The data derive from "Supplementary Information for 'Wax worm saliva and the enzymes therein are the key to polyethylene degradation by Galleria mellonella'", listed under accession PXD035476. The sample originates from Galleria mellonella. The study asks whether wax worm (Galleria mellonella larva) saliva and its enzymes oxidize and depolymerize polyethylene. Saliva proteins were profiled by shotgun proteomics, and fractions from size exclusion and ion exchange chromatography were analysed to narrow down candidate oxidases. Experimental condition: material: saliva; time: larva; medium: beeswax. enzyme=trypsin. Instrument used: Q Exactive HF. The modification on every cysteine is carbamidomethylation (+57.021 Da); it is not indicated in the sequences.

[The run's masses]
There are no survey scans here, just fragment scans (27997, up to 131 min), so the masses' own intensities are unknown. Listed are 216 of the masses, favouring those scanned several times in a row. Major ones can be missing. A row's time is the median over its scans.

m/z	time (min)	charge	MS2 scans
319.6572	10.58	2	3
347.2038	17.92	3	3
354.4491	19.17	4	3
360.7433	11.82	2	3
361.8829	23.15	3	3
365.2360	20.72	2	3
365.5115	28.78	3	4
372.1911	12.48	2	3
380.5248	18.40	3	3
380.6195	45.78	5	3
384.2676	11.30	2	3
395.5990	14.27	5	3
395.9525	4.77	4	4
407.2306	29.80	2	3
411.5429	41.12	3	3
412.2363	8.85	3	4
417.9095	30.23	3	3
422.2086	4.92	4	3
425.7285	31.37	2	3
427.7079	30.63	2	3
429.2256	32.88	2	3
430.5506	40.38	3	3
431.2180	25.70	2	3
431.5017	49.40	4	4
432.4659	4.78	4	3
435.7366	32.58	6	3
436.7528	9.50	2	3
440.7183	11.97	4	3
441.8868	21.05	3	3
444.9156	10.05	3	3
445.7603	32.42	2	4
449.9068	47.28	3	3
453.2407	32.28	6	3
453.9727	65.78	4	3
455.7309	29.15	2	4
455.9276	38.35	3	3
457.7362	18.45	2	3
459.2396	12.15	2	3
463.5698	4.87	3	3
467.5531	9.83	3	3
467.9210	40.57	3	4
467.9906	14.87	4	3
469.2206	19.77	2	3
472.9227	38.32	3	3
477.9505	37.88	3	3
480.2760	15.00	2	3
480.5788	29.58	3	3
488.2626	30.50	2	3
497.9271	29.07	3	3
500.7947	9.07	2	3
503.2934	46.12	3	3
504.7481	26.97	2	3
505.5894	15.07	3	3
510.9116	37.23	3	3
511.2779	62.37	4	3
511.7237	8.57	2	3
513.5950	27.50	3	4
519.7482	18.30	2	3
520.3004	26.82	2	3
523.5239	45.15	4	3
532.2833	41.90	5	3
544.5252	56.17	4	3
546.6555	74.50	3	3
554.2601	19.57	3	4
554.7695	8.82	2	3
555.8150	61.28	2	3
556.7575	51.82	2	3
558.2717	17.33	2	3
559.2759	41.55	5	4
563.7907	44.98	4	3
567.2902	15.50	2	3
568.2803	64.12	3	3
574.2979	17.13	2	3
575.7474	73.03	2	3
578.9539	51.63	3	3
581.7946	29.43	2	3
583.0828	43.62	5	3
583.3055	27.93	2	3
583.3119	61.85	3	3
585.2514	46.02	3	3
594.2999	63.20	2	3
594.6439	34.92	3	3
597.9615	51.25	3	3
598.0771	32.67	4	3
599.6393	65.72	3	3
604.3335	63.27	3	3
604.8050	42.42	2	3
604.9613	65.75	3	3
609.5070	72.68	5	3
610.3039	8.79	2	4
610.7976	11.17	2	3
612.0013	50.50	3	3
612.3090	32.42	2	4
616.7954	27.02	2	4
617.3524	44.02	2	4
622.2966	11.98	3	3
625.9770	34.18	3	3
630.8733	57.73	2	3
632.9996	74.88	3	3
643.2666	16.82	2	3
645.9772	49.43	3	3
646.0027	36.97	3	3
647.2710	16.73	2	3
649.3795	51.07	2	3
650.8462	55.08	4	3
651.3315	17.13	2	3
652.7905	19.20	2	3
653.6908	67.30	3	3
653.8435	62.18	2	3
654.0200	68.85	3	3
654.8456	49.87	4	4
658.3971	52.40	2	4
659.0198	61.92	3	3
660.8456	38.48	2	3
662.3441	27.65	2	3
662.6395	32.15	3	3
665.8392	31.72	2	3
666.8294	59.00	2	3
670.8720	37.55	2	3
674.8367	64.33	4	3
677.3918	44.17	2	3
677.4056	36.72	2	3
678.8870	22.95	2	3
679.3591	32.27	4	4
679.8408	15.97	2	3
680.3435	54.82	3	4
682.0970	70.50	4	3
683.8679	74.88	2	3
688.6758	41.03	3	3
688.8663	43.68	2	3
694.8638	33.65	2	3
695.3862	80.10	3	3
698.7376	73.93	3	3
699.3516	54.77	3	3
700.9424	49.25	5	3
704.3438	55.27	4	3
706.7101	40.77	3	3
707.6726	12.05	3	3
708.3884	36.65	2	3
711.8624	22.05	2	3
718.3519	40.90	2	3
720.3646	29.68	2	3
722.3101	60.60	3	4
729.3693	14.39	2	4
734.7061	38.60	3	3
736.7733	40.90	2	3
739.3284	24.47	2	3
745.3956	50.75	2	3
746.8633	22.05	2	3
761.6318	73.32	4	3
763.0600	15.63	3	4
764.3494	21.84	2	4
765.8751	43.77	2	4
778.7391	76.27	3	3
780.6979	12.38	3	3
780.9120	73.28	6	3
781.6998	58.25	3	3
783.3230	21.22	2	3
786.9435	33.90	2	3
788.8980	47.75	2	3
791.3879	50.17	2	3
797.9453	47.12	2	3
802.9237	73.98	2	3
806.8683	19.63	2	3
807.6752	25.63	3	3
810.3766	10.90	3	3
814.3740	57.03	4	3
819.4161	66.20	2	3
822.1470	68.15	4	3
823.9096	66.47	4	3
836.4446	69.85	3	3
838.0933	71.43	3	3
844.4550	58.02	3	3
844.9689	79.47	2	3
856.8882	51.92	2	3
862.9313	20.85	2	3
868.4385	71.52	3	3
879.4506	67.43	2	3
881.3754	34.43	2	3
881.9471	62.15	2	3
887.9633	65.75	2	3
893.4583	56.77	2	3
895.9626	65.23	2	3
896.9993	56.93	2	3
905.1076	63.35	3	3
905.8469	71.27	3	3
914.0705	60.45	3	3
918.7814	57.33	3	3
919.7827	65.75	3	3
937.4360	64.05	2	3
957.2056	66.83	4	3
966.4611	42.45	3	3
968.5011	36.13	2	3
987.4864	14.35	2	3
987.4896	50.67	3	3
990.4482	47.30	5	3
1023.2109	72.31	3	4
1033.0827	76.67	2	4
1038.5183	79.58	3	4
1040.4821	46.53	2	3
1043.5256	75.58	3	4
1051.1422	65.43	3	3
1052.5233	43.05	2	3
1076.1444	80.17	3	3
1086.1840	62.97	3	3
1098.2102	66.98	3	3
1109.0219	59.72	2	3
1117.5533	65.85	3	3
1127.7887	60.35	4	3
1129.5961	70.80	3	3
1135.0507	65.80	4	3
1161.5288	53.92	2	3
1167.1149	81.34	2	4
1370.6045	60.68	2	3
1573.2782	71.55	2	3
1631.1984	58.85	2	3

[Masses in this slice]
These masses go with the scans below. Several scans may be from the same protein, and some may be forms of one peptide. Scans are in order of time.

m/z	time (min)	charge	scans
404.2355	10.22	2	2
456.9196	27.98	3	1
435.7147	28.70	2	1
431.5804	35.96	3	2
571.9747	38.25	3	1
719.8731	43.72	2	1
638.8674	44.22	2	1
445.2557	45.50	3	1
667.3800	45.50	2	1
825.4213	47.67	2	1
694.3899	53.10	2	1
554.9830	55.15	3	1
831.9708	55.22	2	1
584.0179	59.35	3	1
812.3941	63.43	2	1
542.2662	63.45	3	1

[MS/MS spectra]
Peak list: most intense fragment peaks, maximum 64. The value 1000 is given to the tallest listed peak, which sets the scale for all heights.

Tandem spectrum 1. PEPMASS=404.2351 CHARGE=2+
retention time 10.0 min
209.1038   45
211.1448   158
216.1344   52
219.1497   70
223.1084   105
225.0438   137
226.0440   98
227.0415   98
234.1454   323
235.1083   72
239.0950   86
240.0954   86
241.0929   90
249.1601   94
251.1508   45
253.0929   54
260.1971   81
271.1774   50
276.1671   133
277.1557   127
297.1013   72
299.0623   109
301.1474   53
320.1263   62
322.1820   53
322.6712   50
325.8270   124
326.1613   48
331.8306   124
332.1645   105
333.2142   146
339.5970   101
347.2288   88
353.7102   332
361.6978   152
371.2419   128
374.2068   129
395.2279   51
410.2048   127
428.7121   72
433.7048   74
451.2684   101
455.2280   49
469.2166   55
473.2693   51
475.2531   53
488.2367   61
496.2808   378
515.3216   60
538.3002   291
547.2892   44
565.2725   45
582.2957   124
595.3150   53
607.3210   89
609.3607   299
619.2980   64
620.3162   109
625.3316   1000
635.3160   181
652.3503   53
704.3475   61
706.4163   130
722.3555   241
Fragment assignments: 234.1454 (y2), 333.2142 (y3), 496.2808 (y4), 609.3607 (y5), 706.4163 (y6), 353.7102 (y6^2), 475.2531 (b4), 216.1344 (y2-18), 395.2279 (precursor-18^2), 374.2068 (PLY internal)
Proposed peptide: TPLYVSK (98%)
Protein: Serine protease inhibitor 77Ba-like (LOC113509434, A0A6J1W790)

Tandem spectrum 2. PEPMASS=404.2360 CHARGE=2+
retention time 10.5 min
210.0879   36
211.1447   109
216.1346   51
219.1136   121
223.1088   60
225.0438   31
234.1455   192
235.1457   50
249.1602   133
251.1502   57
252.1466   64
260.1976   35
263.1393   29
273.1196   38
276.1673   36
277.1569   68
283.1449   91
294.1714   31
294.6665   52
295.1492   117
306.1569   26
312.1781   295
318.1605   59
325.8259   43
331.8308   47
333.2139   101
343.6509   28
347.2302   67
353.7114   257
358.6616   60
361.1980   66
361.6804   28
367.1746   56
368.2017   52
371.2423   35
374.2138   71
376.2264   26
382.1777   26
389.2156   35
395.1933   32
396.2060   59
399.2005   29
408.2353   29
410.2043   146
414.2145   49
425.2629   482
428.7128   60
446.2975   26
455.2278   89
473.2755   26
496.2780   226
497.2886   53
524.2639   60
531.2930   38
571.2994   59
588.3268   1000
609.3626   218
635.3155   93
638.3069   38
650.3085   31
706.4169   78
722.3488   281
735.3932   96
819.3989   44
Same precursor as scan 1. Shared peaks include scan 1's y2, y3, y4, y5, y6 and y6^2.
Fragment assignments: 234.1455 (y2), 333.2139 (y3), 496.2780 (y4), 609.3626 (y5), 706.4169 (y6), 353.7114 (y6^2), 216.1346 (y2-18)
Proposed peptide: TPLYVSK (98%)
Protein: Serine protease inhibitor 77Ba-like (LOC113509434, A0A6J1W790)

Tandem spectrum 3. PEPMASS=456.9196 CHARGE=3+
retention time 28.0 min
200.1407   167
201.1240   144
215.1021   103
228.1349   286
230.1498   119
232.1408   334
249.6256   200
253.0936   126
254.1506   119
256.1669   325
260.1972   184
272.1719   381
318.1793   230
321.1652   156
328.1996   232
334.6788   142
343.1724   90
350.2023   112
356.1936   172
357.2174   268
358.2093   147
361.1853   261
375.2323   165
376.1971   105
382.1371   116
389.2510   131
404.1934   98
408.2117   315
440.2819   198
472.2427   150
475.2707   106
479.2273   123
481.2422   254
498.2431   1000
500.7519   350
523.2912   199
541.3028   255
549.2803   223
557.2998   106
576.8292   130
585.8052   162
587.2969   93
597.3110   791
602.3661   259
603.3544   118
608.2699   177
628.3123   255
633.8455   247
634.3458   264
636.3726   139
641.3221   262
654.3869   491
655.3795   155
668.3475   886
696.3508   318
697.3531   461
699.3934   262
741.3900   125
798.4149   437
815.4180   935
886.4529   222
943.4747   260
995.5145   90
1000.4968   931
Fragment assignments: 232.1408 (y2), 361.1853 (y3), 498.2431 (y4), 249.6256 (y4^2), 597.3110 (y5), 668.3475 (y6), 334.6788 (y6^2), 815.4180 (y7), 408.2117 (y7^2), 886.4529 (y8), 943.4747 (y9), 472.2427 (y9^2), 1000.4968 (y10), 500.7519 (y10^2), 557.2998 (y11^2), 585.8052 (y12^2), 256.1669 (b3), 343.1724 (y3-18), 228.1349 (GLG internal), 318.1793 (FAV internal)
Proposed peptide: VVGLGGAFAVHEGR (99%)
Protein: Ester hydrolase C11orf54 homolog (LOC113515733, A0ABM3MNE4)

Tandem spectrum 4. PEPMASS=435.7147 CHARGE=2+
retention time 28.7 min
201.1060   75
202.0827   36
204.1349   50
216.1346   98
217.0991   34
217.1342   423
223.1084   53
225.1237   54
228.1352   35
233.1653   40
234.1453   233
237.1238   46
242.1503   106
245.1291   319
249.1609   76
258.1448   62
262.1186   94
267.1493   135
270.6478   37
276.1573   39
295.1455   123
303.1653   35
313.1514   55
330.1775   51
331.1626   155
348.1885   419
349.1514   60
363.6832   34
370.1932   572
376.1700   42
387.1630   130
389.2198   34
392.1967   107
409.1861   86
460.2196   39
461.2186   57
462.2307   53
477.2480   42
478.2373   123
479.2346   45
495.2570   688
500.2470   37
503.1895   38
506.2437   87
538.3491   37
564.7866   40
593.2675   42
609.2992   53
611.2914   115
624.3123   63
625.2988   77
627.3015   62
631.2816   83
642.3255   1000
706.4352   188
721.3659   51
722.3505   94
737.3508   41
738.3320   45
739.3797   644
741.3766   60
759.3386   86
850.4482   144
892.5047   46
Fragment assignments: 234.1453 (y2), 348.1885 (y3), 495.2570 (y4), 642.3255 (y5), 739.3797 (y6), 370.1932 (y6^2), 376.1700 (b3), 216.1346 (y2-18), 330.1775 (y3-18), 331.1626 (y3-17), 477.2480 (y4-18), 624.3123 (y5-18), 625.2988 (y5-17), 313.1514 (y5-17^2), 721.3659 (y6-18), 722.3505 (y6-17), 201.1060 (a2), 202.0827 (NS internal), 217.1342 (PF-28 internal), 245.1291 (PF internal), 262.1186 (FN internal), 267.1493 (FF-28 internal), 295.1455 (FF internal), 349.1514 (FNS internal), 392.1967 (PFF internal), 409.1861 (FFN internal), 506.2437 (PFFN internal)
Proposed peptide: MPFFNSK (99%)
Protein: Serine protease inhibitor 77Ba-like (LOC113509434, A0A6J1W790)

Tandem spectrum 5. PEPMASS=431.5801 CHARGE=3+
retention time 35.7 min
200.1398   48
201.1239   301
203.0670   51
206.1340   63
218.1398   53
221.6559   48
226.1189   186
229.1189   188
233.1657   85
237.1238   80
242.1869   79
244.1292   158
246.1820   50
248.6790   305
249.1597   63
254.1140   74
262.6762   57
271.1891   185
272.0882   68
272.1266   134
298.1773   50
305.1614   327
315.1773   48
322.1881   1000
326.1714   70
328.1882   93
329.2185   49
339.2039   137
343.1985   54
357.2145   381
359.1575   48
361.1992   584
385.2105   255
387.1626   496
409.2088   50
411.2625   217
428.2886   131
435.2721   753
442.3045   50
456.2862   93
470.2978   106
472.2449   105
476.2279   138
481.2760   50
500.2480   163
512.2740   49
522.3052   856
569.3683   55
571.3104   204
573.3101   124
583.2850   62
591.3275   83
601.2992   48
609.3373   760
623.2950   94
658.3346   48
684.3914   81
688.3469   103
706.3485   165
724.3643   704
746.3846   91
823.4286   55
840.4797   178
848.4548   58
Fragment assignments: 322.1881 (y2), 435.2721 (y3), 218.1398 (y3^2), 522.3052 (y4), 609.3373 (y5), 724.3643 (y6), 823.4286 (y7), 242.1869 (b2), 357.2145 (b3), 470.2978 (b4), 569.3683 (b5), 684.3914 (b6), 305.1614 (y2-17), 591.3275 (y5-18), 706.3485 (y6-18), 339.2039 (b3-18), 329.2185 (a3), 442.3045 (a4), 201.1239 (SI internal), 203.0670 (DS internal), 229.1189 (DL internal), 244.1292 (KD internal), 328.1882 (DLV internal), 456.2862 (KDLV internal)
Proposed peptide: IKDLVDSSIFR (99%)
Protein: Serine protease inhibitor 77Ba-like (LOC113509434, A0A6J1W790)
Likely interfering peptide: RDDLTYLDKDMLVK, 4+, precursor 431.98. Ions: 246.1820 (y2), 387.1626 (b3), 500.2480 (b4), 601.2992 (b5), 848.4548 (y7)

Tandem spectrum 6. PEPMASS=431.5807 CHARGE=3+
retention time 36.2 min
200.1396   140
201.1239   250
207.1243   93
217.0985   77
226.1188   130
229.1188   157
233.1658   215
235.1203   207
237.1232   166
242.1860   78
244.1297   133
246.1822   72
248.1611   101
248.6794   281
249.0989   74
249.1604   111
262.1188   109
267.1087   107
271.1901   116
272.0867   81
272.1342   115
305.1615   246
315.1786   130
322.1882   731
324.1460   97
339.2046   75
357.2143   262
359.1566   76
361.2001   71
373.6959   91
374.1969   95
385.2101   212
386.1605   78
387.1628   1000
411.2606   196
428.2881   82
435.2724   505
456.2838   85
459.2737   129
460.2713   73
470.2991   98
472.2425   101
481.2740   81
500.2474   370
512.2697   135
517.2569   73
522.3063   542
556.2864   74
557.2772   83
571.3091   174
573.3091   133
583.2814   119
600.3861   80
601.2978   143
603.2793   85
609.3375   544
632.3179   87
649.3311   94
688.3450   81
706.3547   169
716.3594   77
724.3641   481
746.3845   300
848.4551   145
Same precursor as scan 5. Recurring here: scan 5's b2, b3, b4, y2, y3, y4, y5 and y6.
Fragment assignments: 322.1882 (y2), 435.2724 (y3), 522.3063 (y4), 609.3375 (y5), 724.3641 (y6), 242.1860 (b2), 357.2143 (b3), 470.2991 (b4), 305.1615 (y2-17), 706.3547 (y6-18), 339.2046 (b3-18), 456.2838 (KDLV internal)
Proposed peptide: IKDLVDSSIFR (99%)
Protein: Serine protease inhibitor 77Ba-like (LOC113509434, A0A6J1W790)

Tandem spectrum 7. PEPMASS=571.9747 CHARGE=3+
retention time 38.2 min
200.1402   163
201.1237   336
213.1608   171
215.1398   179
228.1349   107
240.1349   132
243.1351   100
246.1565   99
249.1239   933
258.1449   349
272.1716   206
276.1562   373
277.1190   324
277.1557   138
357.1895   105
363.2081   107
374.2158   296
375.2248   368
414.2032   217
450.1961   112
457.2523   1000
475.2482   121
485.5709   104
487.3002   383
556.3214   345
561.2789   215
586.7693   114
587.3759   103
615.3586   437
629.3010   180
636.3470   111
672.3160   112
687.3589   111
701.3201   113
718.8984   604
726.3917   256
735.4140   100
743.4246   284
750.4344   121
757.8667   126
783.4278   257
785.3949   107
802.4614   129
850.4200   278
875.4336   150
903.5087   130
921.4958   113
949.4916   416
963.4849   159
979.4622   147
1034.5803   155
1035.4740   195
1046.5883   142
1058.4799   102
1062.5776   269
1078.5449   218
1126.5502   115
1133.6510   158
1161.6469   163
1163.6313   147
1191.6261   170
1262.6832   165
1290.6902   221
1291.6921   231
Fragment assignments: 276.1562 (y2), 375.2248 (y3), 587.3759 (y5), 750.4344 (y6), 718.8984 (y12^2), 783.4278 (y13^2), 277.1190 (b2), 963.4849 (b8), 1126.5502 (b9), 258.1449 (y2-18), 249.1239 (a2)
Proposed peptide: FEANRPFTYVIVEK picked at isotope +1 (80%) or something else (20%)
Protein: Serine protease inhibitor 77Ba-like (LOC113509434, A0A6J1W790), if the peptide is right

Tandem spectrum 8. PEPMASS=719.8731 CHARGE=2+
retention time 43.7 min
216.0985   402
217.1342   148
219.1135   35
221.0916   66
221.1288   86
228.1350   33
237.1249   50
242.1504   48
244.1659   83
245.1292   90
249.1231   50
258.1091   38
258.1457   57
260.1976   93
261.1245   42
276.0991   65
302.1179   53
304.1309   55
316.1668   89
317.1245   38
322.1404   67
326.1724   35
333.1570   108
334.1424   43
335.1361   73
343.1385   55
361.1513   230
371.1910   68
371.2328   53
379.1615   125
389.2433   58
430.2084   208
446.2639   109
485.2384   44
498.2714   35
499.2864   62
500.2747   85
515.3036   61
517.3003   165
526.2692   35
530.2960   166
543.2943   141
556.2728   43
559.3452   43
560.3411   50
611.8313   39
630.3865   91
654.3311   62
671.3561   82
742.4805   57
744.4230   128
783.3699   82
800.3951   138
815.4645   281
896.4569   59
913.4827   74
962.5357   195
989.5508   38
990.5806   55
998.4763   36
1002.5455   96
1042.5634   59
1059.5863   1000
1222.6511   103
Fragment assignments: 260.1976 (y2), 389.2433 (y3), 517.3003 (y4), 630.3865 (y5), 744.4230 (y6), 815.4645 (y7), 962.5357 (y8), 1059.5863 (y9), 530.2960 (y9^2), 1222.6511 (y10), 611.8313 (y10^2), 216.0985 (b2), 379.1615 (b3), 371.2328 (y3-18), 499.2864 (y4-18), 500.2747 (y4-17), 1042.5634 (y9-17), 361.1513 (b3-18), 217.1342 (PF-28 internal), 219.1135 (FA internal), 228.1350 (NI internal), 242.1504 (IQ internal), 245.1292 (PF internal), 258.1091 (QE internal), 261.1245 (YP internal), 316.1668 (PFA internal), 333.1570 (FAN internal), 371.1910 (IQE internal), 430.2084 (PFAN internal), 485.2384 (NIQE internal), 543.2943 (PFANI internal), 671.3561 (PFANIQ internal)
Proposed peptide: NTYPFANIQELK picked at isotope +1 (99%)
Protein: Serine protease inhibitor 77Ba-like (LOC113509434, A0A6J1W790)

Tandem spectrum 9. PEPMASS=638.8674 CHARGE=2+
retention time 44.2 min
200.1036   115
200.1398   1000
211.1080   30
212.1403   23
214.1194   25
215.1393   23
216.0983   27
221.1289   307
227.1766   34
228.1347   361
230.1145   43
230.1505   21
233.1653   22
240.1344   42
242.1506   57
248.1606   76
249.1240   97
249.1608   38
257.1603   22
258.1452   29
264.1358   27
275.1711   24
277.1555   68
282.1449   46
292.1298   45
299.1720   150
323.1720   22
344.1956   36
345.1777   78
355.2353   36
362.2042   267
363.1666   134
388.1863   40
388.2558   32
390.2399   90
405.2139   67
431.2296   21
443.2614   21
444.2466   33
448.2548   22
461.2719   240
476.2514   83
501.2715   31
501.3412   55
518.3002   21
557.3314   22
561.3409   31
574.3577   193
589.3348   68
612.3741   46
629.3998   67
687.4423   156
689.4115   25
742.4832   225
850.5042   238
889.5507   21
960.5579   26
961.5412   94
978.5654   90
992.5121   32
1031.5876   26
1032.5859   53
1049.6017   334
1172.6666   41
Fragment assignments: 248.1606 (y2), 362.2042 (y3), 461.2719 (y4), 574.3577 (y5), 687.4423 (y6), 850.5042 (y7), 978.5654 (y8), 1049.6017 (y9), 228.1347 (b2), 299.1720 (b3), 230.1505 (y2-18), 344.1956 (y3-18), 345.1777 (y3-17), 443.2614 (y4-18), 444.2466 (y4-17), 557.3314 (y5-17), 960.5579 (y8-18), 961.5412 (y8-17), 1031.5876 (y9-18), 211.1080 (b2-17), 282.1449 (b3-17), 200.1398 (a2), 200.1036 (AQ internal), 214.1194 (VN internal), 216.0983 (NT internal), 227.1766 (LL internal), 249.1608 (YL-28 internal), 264.1358 (QY-28 internal), 277.1555 (YL internal), 292.1298 (QY internal), 363.1666 (AQY internal), 390.2399 (YLL internal), 405.2139 (QYL internal), 476.2514 (IAQY internal), 518.3002 (QYLL internal)
Proposed peptide: NIAQYLLVNTK (99%)
Protein: Serine protease inhibitor 77Ba-like (LOC113509434, A0A6J1W790)

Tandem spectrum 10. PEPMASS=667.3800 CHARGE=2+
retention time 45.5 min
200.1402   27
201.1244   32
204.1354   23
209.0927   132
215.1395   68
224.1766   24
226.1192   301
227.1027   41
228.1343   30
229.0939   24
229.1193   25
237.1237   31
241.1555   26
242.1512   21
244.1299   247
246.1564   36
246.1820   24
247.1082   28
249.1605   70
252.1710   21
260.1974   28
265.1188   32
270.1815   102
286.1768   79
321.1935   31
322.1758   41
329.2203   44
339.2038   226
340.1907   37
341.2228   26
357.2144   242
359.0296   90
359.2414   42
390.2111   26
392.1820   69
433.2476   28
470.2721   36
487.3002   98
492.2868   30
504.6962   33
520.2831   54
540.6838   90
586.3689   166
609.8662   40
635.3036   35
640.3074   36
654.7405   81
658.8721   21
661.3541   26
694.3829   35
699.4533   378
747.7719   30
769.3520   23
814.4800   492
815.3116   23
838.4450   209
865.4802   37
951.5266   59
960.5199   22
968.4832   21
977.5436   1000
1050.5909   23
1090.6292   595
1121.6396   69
Fragment assignments: 246.1564 (y2), 359.2414 (y3), 487.3002 (y4), 586.3689 (y5), 699.4533 (y6), 814.4800 (y7), 977.5436 (y8), 1090.6292 (y9), 609.8662 (y10^2), 244.1299 (b2), 357.2144 (b3), 520.2831 (b4), 635.3036 (b5), 470.2721 (y4-17), 960.5199 (y8-17), 226.1192 (b2-18), 227.1027 (b2-17), 339.2038 (b3-18), 340.1907 (b3-17), 329.2203 (a3), 492.2868 (a4), 658.8721 (precursor-17^2), 200.1402 (VQ-28 internal), 201.1244 (DL-28 internal), 228.1343 (VQ internal), 229.1193 (DL internal), 242.1512 (QL internal), 392.1820 (LYD internal)
Proposed peptide: DKLYDLVQLAR (99%)
Protein: Ester hydrolase C11orf54 homolog (LOC113515733, A0ABM3MNE4)

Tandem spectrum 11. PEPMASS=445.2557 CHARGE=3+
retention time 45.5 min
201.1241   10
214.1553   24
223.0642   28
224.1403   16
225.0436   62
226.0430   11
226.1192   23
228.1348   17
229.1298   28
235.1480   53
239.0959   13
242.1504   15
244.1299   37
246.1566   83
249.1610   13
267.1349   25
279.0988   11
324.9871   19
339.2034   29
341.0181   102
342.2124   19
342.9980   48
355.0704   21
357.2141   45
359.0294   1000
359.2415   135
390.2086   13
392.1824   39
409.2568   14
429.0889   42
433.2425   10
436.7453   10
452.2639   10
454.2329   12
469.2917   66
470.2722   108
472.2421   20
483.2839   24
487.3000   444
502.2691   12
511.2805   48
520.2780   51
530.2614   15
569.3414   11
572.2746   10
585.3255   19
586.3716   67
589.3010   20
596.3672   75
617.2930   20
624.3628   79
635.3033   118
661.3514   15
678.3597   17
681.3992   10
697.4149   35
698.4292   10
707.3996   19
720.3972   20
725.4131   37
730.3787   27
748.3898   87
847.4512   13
Same neutral mass as scan 10, in a different charge state and at about the same time. Shared peaks include that scan's b2, b3, b4, b5, y2, y3, y4 and y5.
Fragment assignments: 246.1566 (y2), 359.2415 (y3), 487.3000 (y4), 586.3716 (y5), 244.1299 (b2), 357.2141 (b3), 520.2780 (b4), 635.3033 (b5), 748.3898 (b6), 847.4512 (b7), 229.1298 (y2-17), 342.2124 (y3-17), 469.2917 (y4-18), 470.2722 (y4-17), 569.3414 (y5-17), 226.1192 (b2-18), 339.2034 (b3-18), 502.2691 (b4-18), 617.2930 (b5-18), 730.3787 (b6-18), 720.3972 (a6), 392.1824 (LYD internal)
Proposed peptide: DKLYDLVQLAR (99%)
Protein: Ester hydrolase C11orf54 homolog (LOC113515733, A0ABM3MNE4)

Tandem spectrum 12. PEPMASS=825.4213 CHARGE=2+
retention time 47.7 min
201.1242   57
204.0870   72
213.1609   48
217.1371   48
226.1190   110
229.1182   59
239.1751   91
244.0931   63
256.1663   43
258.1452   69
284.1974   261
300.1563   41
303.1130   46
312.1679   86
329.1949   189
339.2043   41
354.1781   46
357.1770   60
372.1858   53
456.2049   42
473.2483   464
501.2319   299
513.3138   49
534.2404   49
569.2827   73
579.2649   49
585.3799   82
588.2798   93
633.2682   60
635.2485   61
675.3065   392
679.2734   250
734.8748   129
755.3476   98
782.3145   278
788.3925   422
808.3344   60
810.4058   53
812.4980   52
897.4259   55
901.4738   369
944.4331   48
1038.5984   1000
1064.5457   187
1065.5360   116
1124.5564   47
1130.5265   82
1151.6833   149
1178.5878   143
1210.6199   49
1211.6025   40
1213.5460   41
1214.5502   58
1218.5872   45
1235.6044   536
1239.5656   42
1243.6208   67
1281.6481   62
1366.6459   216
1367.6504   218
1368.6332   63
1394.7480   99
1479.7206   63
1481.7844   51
Fragment assignments: 329.1949 (y3), 473.2483 (y5), 588.2798 (y6), 675.3065 (y7), 788.3925 (y8), 901.4738 (y9), 1064.5457 (y10), 1178.5878 (y11), 1235.6044 (y12), 1366.6459 (y13), 1479.7206 (y14), 284.1974 (b3), 312.1679 (y3-17), 1218.5872 (y12-17), 569.2827 (b6-17), 201.1242 (LS internal), 303.1130 (MGN internal), 1367.6504 (y13 M+1)
Proposed peptide: VALMGNYLLSDGSPGR (99%)
Protein: Ester hydrolase C11orf54 homolog (LOC113515733, A0ABM3MNE4)

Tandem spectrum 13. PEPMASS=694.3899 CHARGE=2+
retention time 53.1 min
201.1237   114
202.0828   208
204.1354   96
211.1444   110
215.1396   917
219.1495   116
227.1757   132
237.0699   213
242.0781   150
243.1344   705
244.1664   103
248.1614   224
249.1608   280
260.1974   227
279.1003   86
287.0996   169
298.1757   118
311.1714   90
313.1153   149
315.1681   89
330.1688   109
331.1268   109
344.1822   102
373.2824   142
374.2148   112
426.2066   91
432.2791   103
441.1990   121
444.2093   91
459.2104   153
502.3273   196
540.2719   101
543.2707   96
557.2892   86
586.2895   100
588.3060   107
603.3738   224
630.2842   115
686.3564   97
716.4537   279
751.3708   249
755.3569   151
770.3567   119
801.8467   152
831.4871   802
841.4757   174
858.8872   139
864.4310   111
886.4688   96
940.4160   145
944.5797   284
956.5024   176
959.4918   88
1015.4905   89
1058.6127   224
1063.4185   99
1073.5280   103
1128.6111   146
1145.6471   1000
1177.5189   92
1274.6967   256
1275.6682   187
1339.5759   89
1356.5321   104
Fragment assignments: 260.1974 (y2), 373.2824 (y3), 502.3273 (y4), 603.3738 (y5), 716.4537 (y6), 831.4871 (y7), 944.5797 (y8), 1058.6127 (y9), 1145.6471 (y10), 1274.6967 (y11), 243.1344 (b2), 330.1688 (b3), 444.2093 (b4), 557.2892 (b5), 886.4688 (b8), 1015.4905 (b9), 1128.6111 (y10-17), 426.2066 (b4-18), 540.2719 (b5-17), 215.1396 (a2), 202.0828 (SN internal), 227.1757 (IL internal), 313.1153 (ESN-18 internal), 315.1681 (SNL internal), 331.1268 (ESN internal), 344.1822 (LTE internal), 459.2104 (DLTE internal)
Proposed peptide: IESNLDLTEILK (99%)
Protein: Serine protease inhibitor 77Ba-like (LOC113509434, A0A6J1W790)

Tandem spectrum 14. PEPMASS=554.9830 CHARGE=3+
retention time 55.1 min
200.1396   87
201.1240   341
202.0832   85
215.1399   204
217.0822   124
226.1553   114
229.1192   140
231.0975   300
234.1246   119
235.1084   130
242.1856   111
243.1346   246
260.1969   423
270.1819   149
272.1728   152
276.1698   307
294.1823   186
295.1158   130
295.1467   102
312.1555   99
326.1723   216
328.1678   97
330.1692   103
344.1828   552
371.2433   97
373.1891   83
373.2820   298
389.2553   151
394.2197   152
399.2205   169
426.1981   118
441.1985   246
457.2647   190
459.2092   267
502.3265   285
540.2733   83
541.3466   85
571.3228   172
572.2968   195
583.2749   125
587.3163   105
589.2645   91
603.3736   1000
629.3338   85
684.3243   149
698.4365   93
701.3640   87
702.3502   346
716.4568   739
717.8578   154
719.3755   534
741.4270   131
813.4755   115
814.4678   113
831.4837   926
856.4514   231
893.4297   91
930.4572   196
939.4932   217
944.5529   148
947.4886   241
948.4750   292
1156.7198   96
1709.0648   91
Relative to scan 13, the neutral mass is about 275.16 Da heavier. Recurring here: that scan's y2, y3, y4, y5, y6 and y7. Shifted by that mass: scan 13's b4 to 719.3755 (b6 here).
Fragment assignments: 260.1969 (y2), 373.2820 (y3), 502.3265 (y4), 603.3736 (y5), 716.4568 (y6), 831.4837 (y7), 276.1698 (b2), 389.2553 (b3), 719.3755 (b6), 947.4886 (b8), 242.1856 (y2-18), 698.4365 (y6-18), 813.4755 (y7-18), 814.4678 (y7-17), 629.3338 (y11-17^2), 371.2433 (b3-18), 587.3163 (b5-18), 701.3640 (b6-18), 702.3502 (b6-17), 930.4572 (b8-17), 201.1240 (LD-28 internal), 202.0832 (SN internal), 215.1399 (LT internal), 217.0822 (ES internal), 229.1192 (LD internal), 231.0975 (TE internal), 243.1346 (IE internal), 312.1555 (IES-18 internal), 326.1723 (LTE-18 internal), 330.1692 (IES internal), 344.1828 (LTE internal), 457.2647 (LTEI internal), 459.2092 (DLTE internal)
Proposed peptide: FKIESNLDLTEILK (99%)
Protein: Serine protease inhibitor 77Ba-like (LOC113509434, A0A6J1W790)

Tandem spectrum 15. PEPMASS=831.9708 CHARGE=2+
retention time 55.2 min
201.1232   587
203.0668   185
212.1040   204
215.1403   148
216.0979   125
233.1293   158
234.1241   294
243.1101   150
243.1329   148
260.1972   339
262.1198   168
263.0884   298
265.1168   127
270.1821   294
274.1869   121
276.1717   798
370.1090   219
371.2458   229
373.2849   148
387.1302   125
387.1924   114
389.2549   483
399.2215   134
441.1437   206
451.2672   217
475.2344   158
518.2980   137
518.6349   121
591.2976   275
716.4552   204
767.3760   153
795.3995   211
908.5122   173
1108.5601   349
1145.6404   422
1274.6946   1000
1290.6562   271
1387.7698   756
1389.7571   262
The same neutral mass as scan 14, at another charge and at about the same time. Recurring here: scan 14's b2, b3, y2, y3 and y6.
Fragment assignments: 260.1972 (y2), 373.2849 (y3), 716.4552 (y6), 1145.6404 (y10), 1274.6946 (y11), 1387.7698 (y12), 276.1717 (b2), 389.2549 (b3), 518.2980 (b4), 1290.6562 (b11), 371.2458 (b3-18), 215.1403 (LT internal), 243.1329 (IE internal)
Proposed peptide: FKIESNLDLTEILK (90%)
Protein: Serine protease inhibitor 77Ba-like (LOC113509434, A0A6J1W790)

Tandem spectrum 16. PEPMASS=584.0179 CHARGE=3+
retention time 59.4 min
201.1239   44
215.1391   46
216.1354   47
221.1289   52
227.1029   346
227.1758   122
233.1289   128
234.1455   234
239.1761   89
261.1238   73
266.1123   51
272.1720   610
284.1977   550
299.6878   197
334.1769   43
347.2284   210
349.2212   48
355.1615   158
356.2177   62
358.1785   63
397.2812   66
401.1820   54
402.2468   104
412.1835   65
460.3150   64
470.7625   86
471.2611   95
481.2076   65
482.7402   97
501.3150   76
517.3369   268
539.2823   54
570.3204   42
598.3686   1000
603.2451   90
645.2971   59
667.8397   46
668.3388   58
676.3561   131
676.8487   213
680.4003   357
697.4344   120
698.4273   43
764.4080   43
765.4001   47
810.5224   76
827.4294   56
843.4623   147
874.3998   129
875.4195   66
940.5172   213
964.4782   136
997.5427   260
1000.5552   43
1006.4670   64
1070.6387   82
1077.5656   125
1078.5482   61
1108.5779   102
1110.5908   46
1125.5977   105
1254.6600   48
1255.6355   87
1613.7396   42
Fragment assignments: 402.2468 (y3), 501.3150 (y4), 598.3686 (y5), 299.6878 (y5^2), 697.4344 (y6), 349.2212 (y6^2), 810.5224 (y7), 1070.6387 (y9), 227.1758 (b2), 356.2177 (b3), 680.4003 (b7), 940.5172 (b9), 358.1785 (PPY internal), 471.2611 (PPYL internal)
Proposed peptide: LIELGGPPYLVPVVQR (99%)
Protein: Ester hydrolase C11orf54 homolog (LOC113515733, A0ABM3MNE4)
Likely interfering peptide: GLIIPEQGPYYGILSK, 3+, precursor 583.33. Ions: 234.1455 (y2), 284.1977 (b3), 347.2284 (y3), 397.2812 (b4), 460.3150 (y4), 517.3369 (y5), 843.4623 (y7), 997.5427 (y9), 1125.5977 (y10)

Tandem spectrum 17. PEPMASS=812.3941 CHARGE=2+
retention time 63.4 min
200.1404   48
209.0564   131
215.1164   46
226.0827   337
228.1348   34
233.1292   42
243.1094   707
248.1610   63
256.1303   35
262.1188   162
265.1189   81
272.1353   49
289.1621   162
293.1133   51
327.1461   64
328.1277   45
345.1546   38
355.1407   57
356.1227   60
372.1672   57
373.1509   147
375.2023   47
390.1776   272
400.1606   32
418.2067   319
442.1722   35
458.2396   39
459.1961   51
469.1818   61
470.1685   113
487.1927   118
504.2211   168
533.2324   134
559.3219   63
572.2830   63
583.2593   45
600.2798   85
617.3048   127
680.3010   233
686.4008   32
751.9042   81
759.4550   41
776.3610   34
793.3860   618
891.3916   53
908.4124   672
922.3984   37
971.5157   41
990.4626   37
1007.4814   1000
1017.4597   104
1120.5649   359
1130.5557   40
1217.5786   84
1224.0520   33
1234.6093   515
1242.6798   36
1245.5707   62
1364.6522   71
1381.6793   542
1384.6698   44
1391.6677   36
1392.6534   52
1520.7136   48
Fragment assignments: 289.1621 (y2), 418.2067 (y3), 533.2324 (y4), 680.3010 (y5), 793.3860 (y6), 908.4124 (y7), 1007.4814 (y8), 1120.5649 (y9), 1234.6093 (y10), 1381.6793 (y11), 243.1094 (b2), 390.1776 (b3), 504.2211 (b4), 617.3048 (b5), 272.1353 (y2-17), 776.3610 (y6-17), 891.3916 (y7-17), 990.4626 (y8-17), 1217.5786 (y10-17), 1364.6522 (y11-17), 226.0827 (b2-17), 372.1672 (b3-18), 373.1509 (b3-17), 487.1927 (b4-17), 600.2798 (b5-17), 215.1164 (a2), 200.1404 (NI-28 internal), 228.1348 (NI internal), 262.1188 (FN internal), 375.2023 (FNI internal)
Proposed peptide: NQFNIVDLFDENR (99%)
Protein: Serine protease inhibitor 77Ba-like (LOC113509434, A0A6J1W790)

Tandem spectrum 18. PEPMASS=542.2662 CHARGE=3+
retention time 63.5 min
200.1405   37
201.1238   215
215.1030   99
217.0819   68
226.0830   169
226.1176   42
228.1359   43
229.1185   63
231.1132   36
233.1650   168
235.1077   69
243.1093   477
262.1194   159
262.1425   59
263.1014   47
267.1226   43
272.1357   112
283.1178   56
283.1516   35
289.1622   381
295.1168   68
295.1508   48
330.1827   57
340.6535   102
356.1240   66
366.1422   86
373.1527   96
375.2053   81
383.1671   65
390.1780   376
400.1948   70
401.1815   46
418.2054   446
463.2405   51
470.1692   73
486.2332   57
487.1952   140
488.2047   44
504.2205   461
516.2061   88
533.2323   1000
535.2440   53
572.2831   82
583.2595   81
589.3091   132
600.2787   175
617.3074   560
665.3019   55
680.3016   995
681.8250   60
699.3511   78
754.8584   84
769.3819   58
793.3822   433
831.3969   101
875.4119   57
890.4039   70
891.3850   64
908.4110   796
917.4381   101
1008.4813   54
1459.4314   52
Fragment assignments: 289.1622 (y2), 418.2054 (y3), 533.2323 (y4), 267.1226 (y4^2), 680.3016 (y5), 340.6535 (y5^2), 793.3822 (y6), 908.4110 (y7), 243.1093 (b2), 390.1780 (b3), 504.2205 (b4), 617.3074 (b5), 831.3969 (b7), 272.1357 (y2-17), 400.1948 (y3-18), 401.1815 (y3-17), 516.2061 (y4-17), 890.4039 (y7-18), 891.3850 (y7-17), 226.0830 (b2-17), 373.1527 (b3-17), 487.1952 (b4-17), 600.2787 (b5-17), 699.3511 (b6-17), 589.3091 (a5), 200.1405 (NI-28 internal), 201.1238 (DL-28 internal), 215.1030 (VD internal), 228.1359 (NI internal), 229.1185 (DL internal), 235.1077 (FD-28 internal), 262.1194 (FN internal), 263.1014 (FD internal), 375.2053 (FNI internal)
Proposed peptide: NQFNIVDLFDENR picked at isotope +1 (99%)
Protein: Serine protease inhibitor 77Ba-like (LOC113509434, A0A6J1W790)

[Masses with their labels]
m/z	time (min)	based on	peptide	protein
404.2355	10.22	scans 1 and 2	TPLYVSK	Serine protease inhibitor 77Ba-like (A0A6J1W790)
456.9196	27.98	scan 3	VVGLGGAFAVHEGR	Ester hydrolase C11orf54 homolog (A0ABM3MNE4)
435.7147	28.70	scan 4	MPFFNSK	Serine protease inhibitor 77Ba-like (A0A6J1W790)
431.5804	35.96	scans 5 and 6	IKDLVDSSIFR	Serine protease inhibitor 77Ba-like (A0A6J1W790)
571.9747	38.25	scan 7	FEANRPFTYVIVEK picked at isotope +1 (uncertain)	Serine protease inhibitor 77Ba-like (A0A6J1W790), if the peptide is right
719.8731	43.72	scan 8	NTYPFANIQELK picked at isotope +1	Serine protease inhibitor 77Ba-like (A0A6J1W790)
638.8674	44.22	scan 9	NIAQYLLVNTK	Serine protease inhibitor 77Ba-like (A0A6J1W790)
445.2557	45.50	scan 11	DKLYDLVQLAR	Ester hydrolase C11orf54 homolog (A0ABM3MNE4)
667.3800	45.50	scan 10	DKLYDLVQLAR	Ester hydrolase C11orf54 homolog (A0ABM3MNE4)
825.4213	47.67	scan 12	VALMGNYLLSDGSPGR	Ester hydrolase C11orf54 homolog (A0ABM3MNE4)
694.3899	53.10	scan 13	IESNLDLTEILK	Serine protease inhibitor 77Ba-like (A0A6J1W790)
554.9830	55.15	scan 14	FKIESNLDLTEILK	Serine protease inhibitor 77Ba-like (A0A6J1W790)
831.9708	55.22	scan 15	FKIESNLDLTEILK	Serine protease inhibitor 77Ba-like (A0A6J1W790)
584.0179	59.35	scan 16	LIELGGPPYLVPVVQR	Ester hydrolase C11orf54 homolog (A0ABM3MNE4)
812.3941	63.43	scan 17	NQFNIVDLFDENR	Serine protease inhibitor 77Ba-like (A0A6J1W790)
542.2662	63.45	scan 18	NQFNIVDLFDENR picked at isotope +1	Serine protease inhibitor 77Ba-like (A0A6J1W790)

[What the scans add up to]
- Scans 1, 2, 4, 5, 6, 8, 9, 13, 14, 15, 17 and 18: 8 peptides of Serine protease inhibitor 77Ba-like (LOC113509434, A0A6J1W790). These scans cover residues 112-122, 183-193, 221-227, 241-252, 317-343 and 352-358 of its 421 residues. Scan 7 may belong here too.
- Scans 3, 10, 11, 12 and 16: 4 peptides of Ester hydrolase C11orf54 homolog (LOC113515733, A0ABM3MNE4). These scans cover residues 67-93, 163-178 and 209-222 of its 323 residues.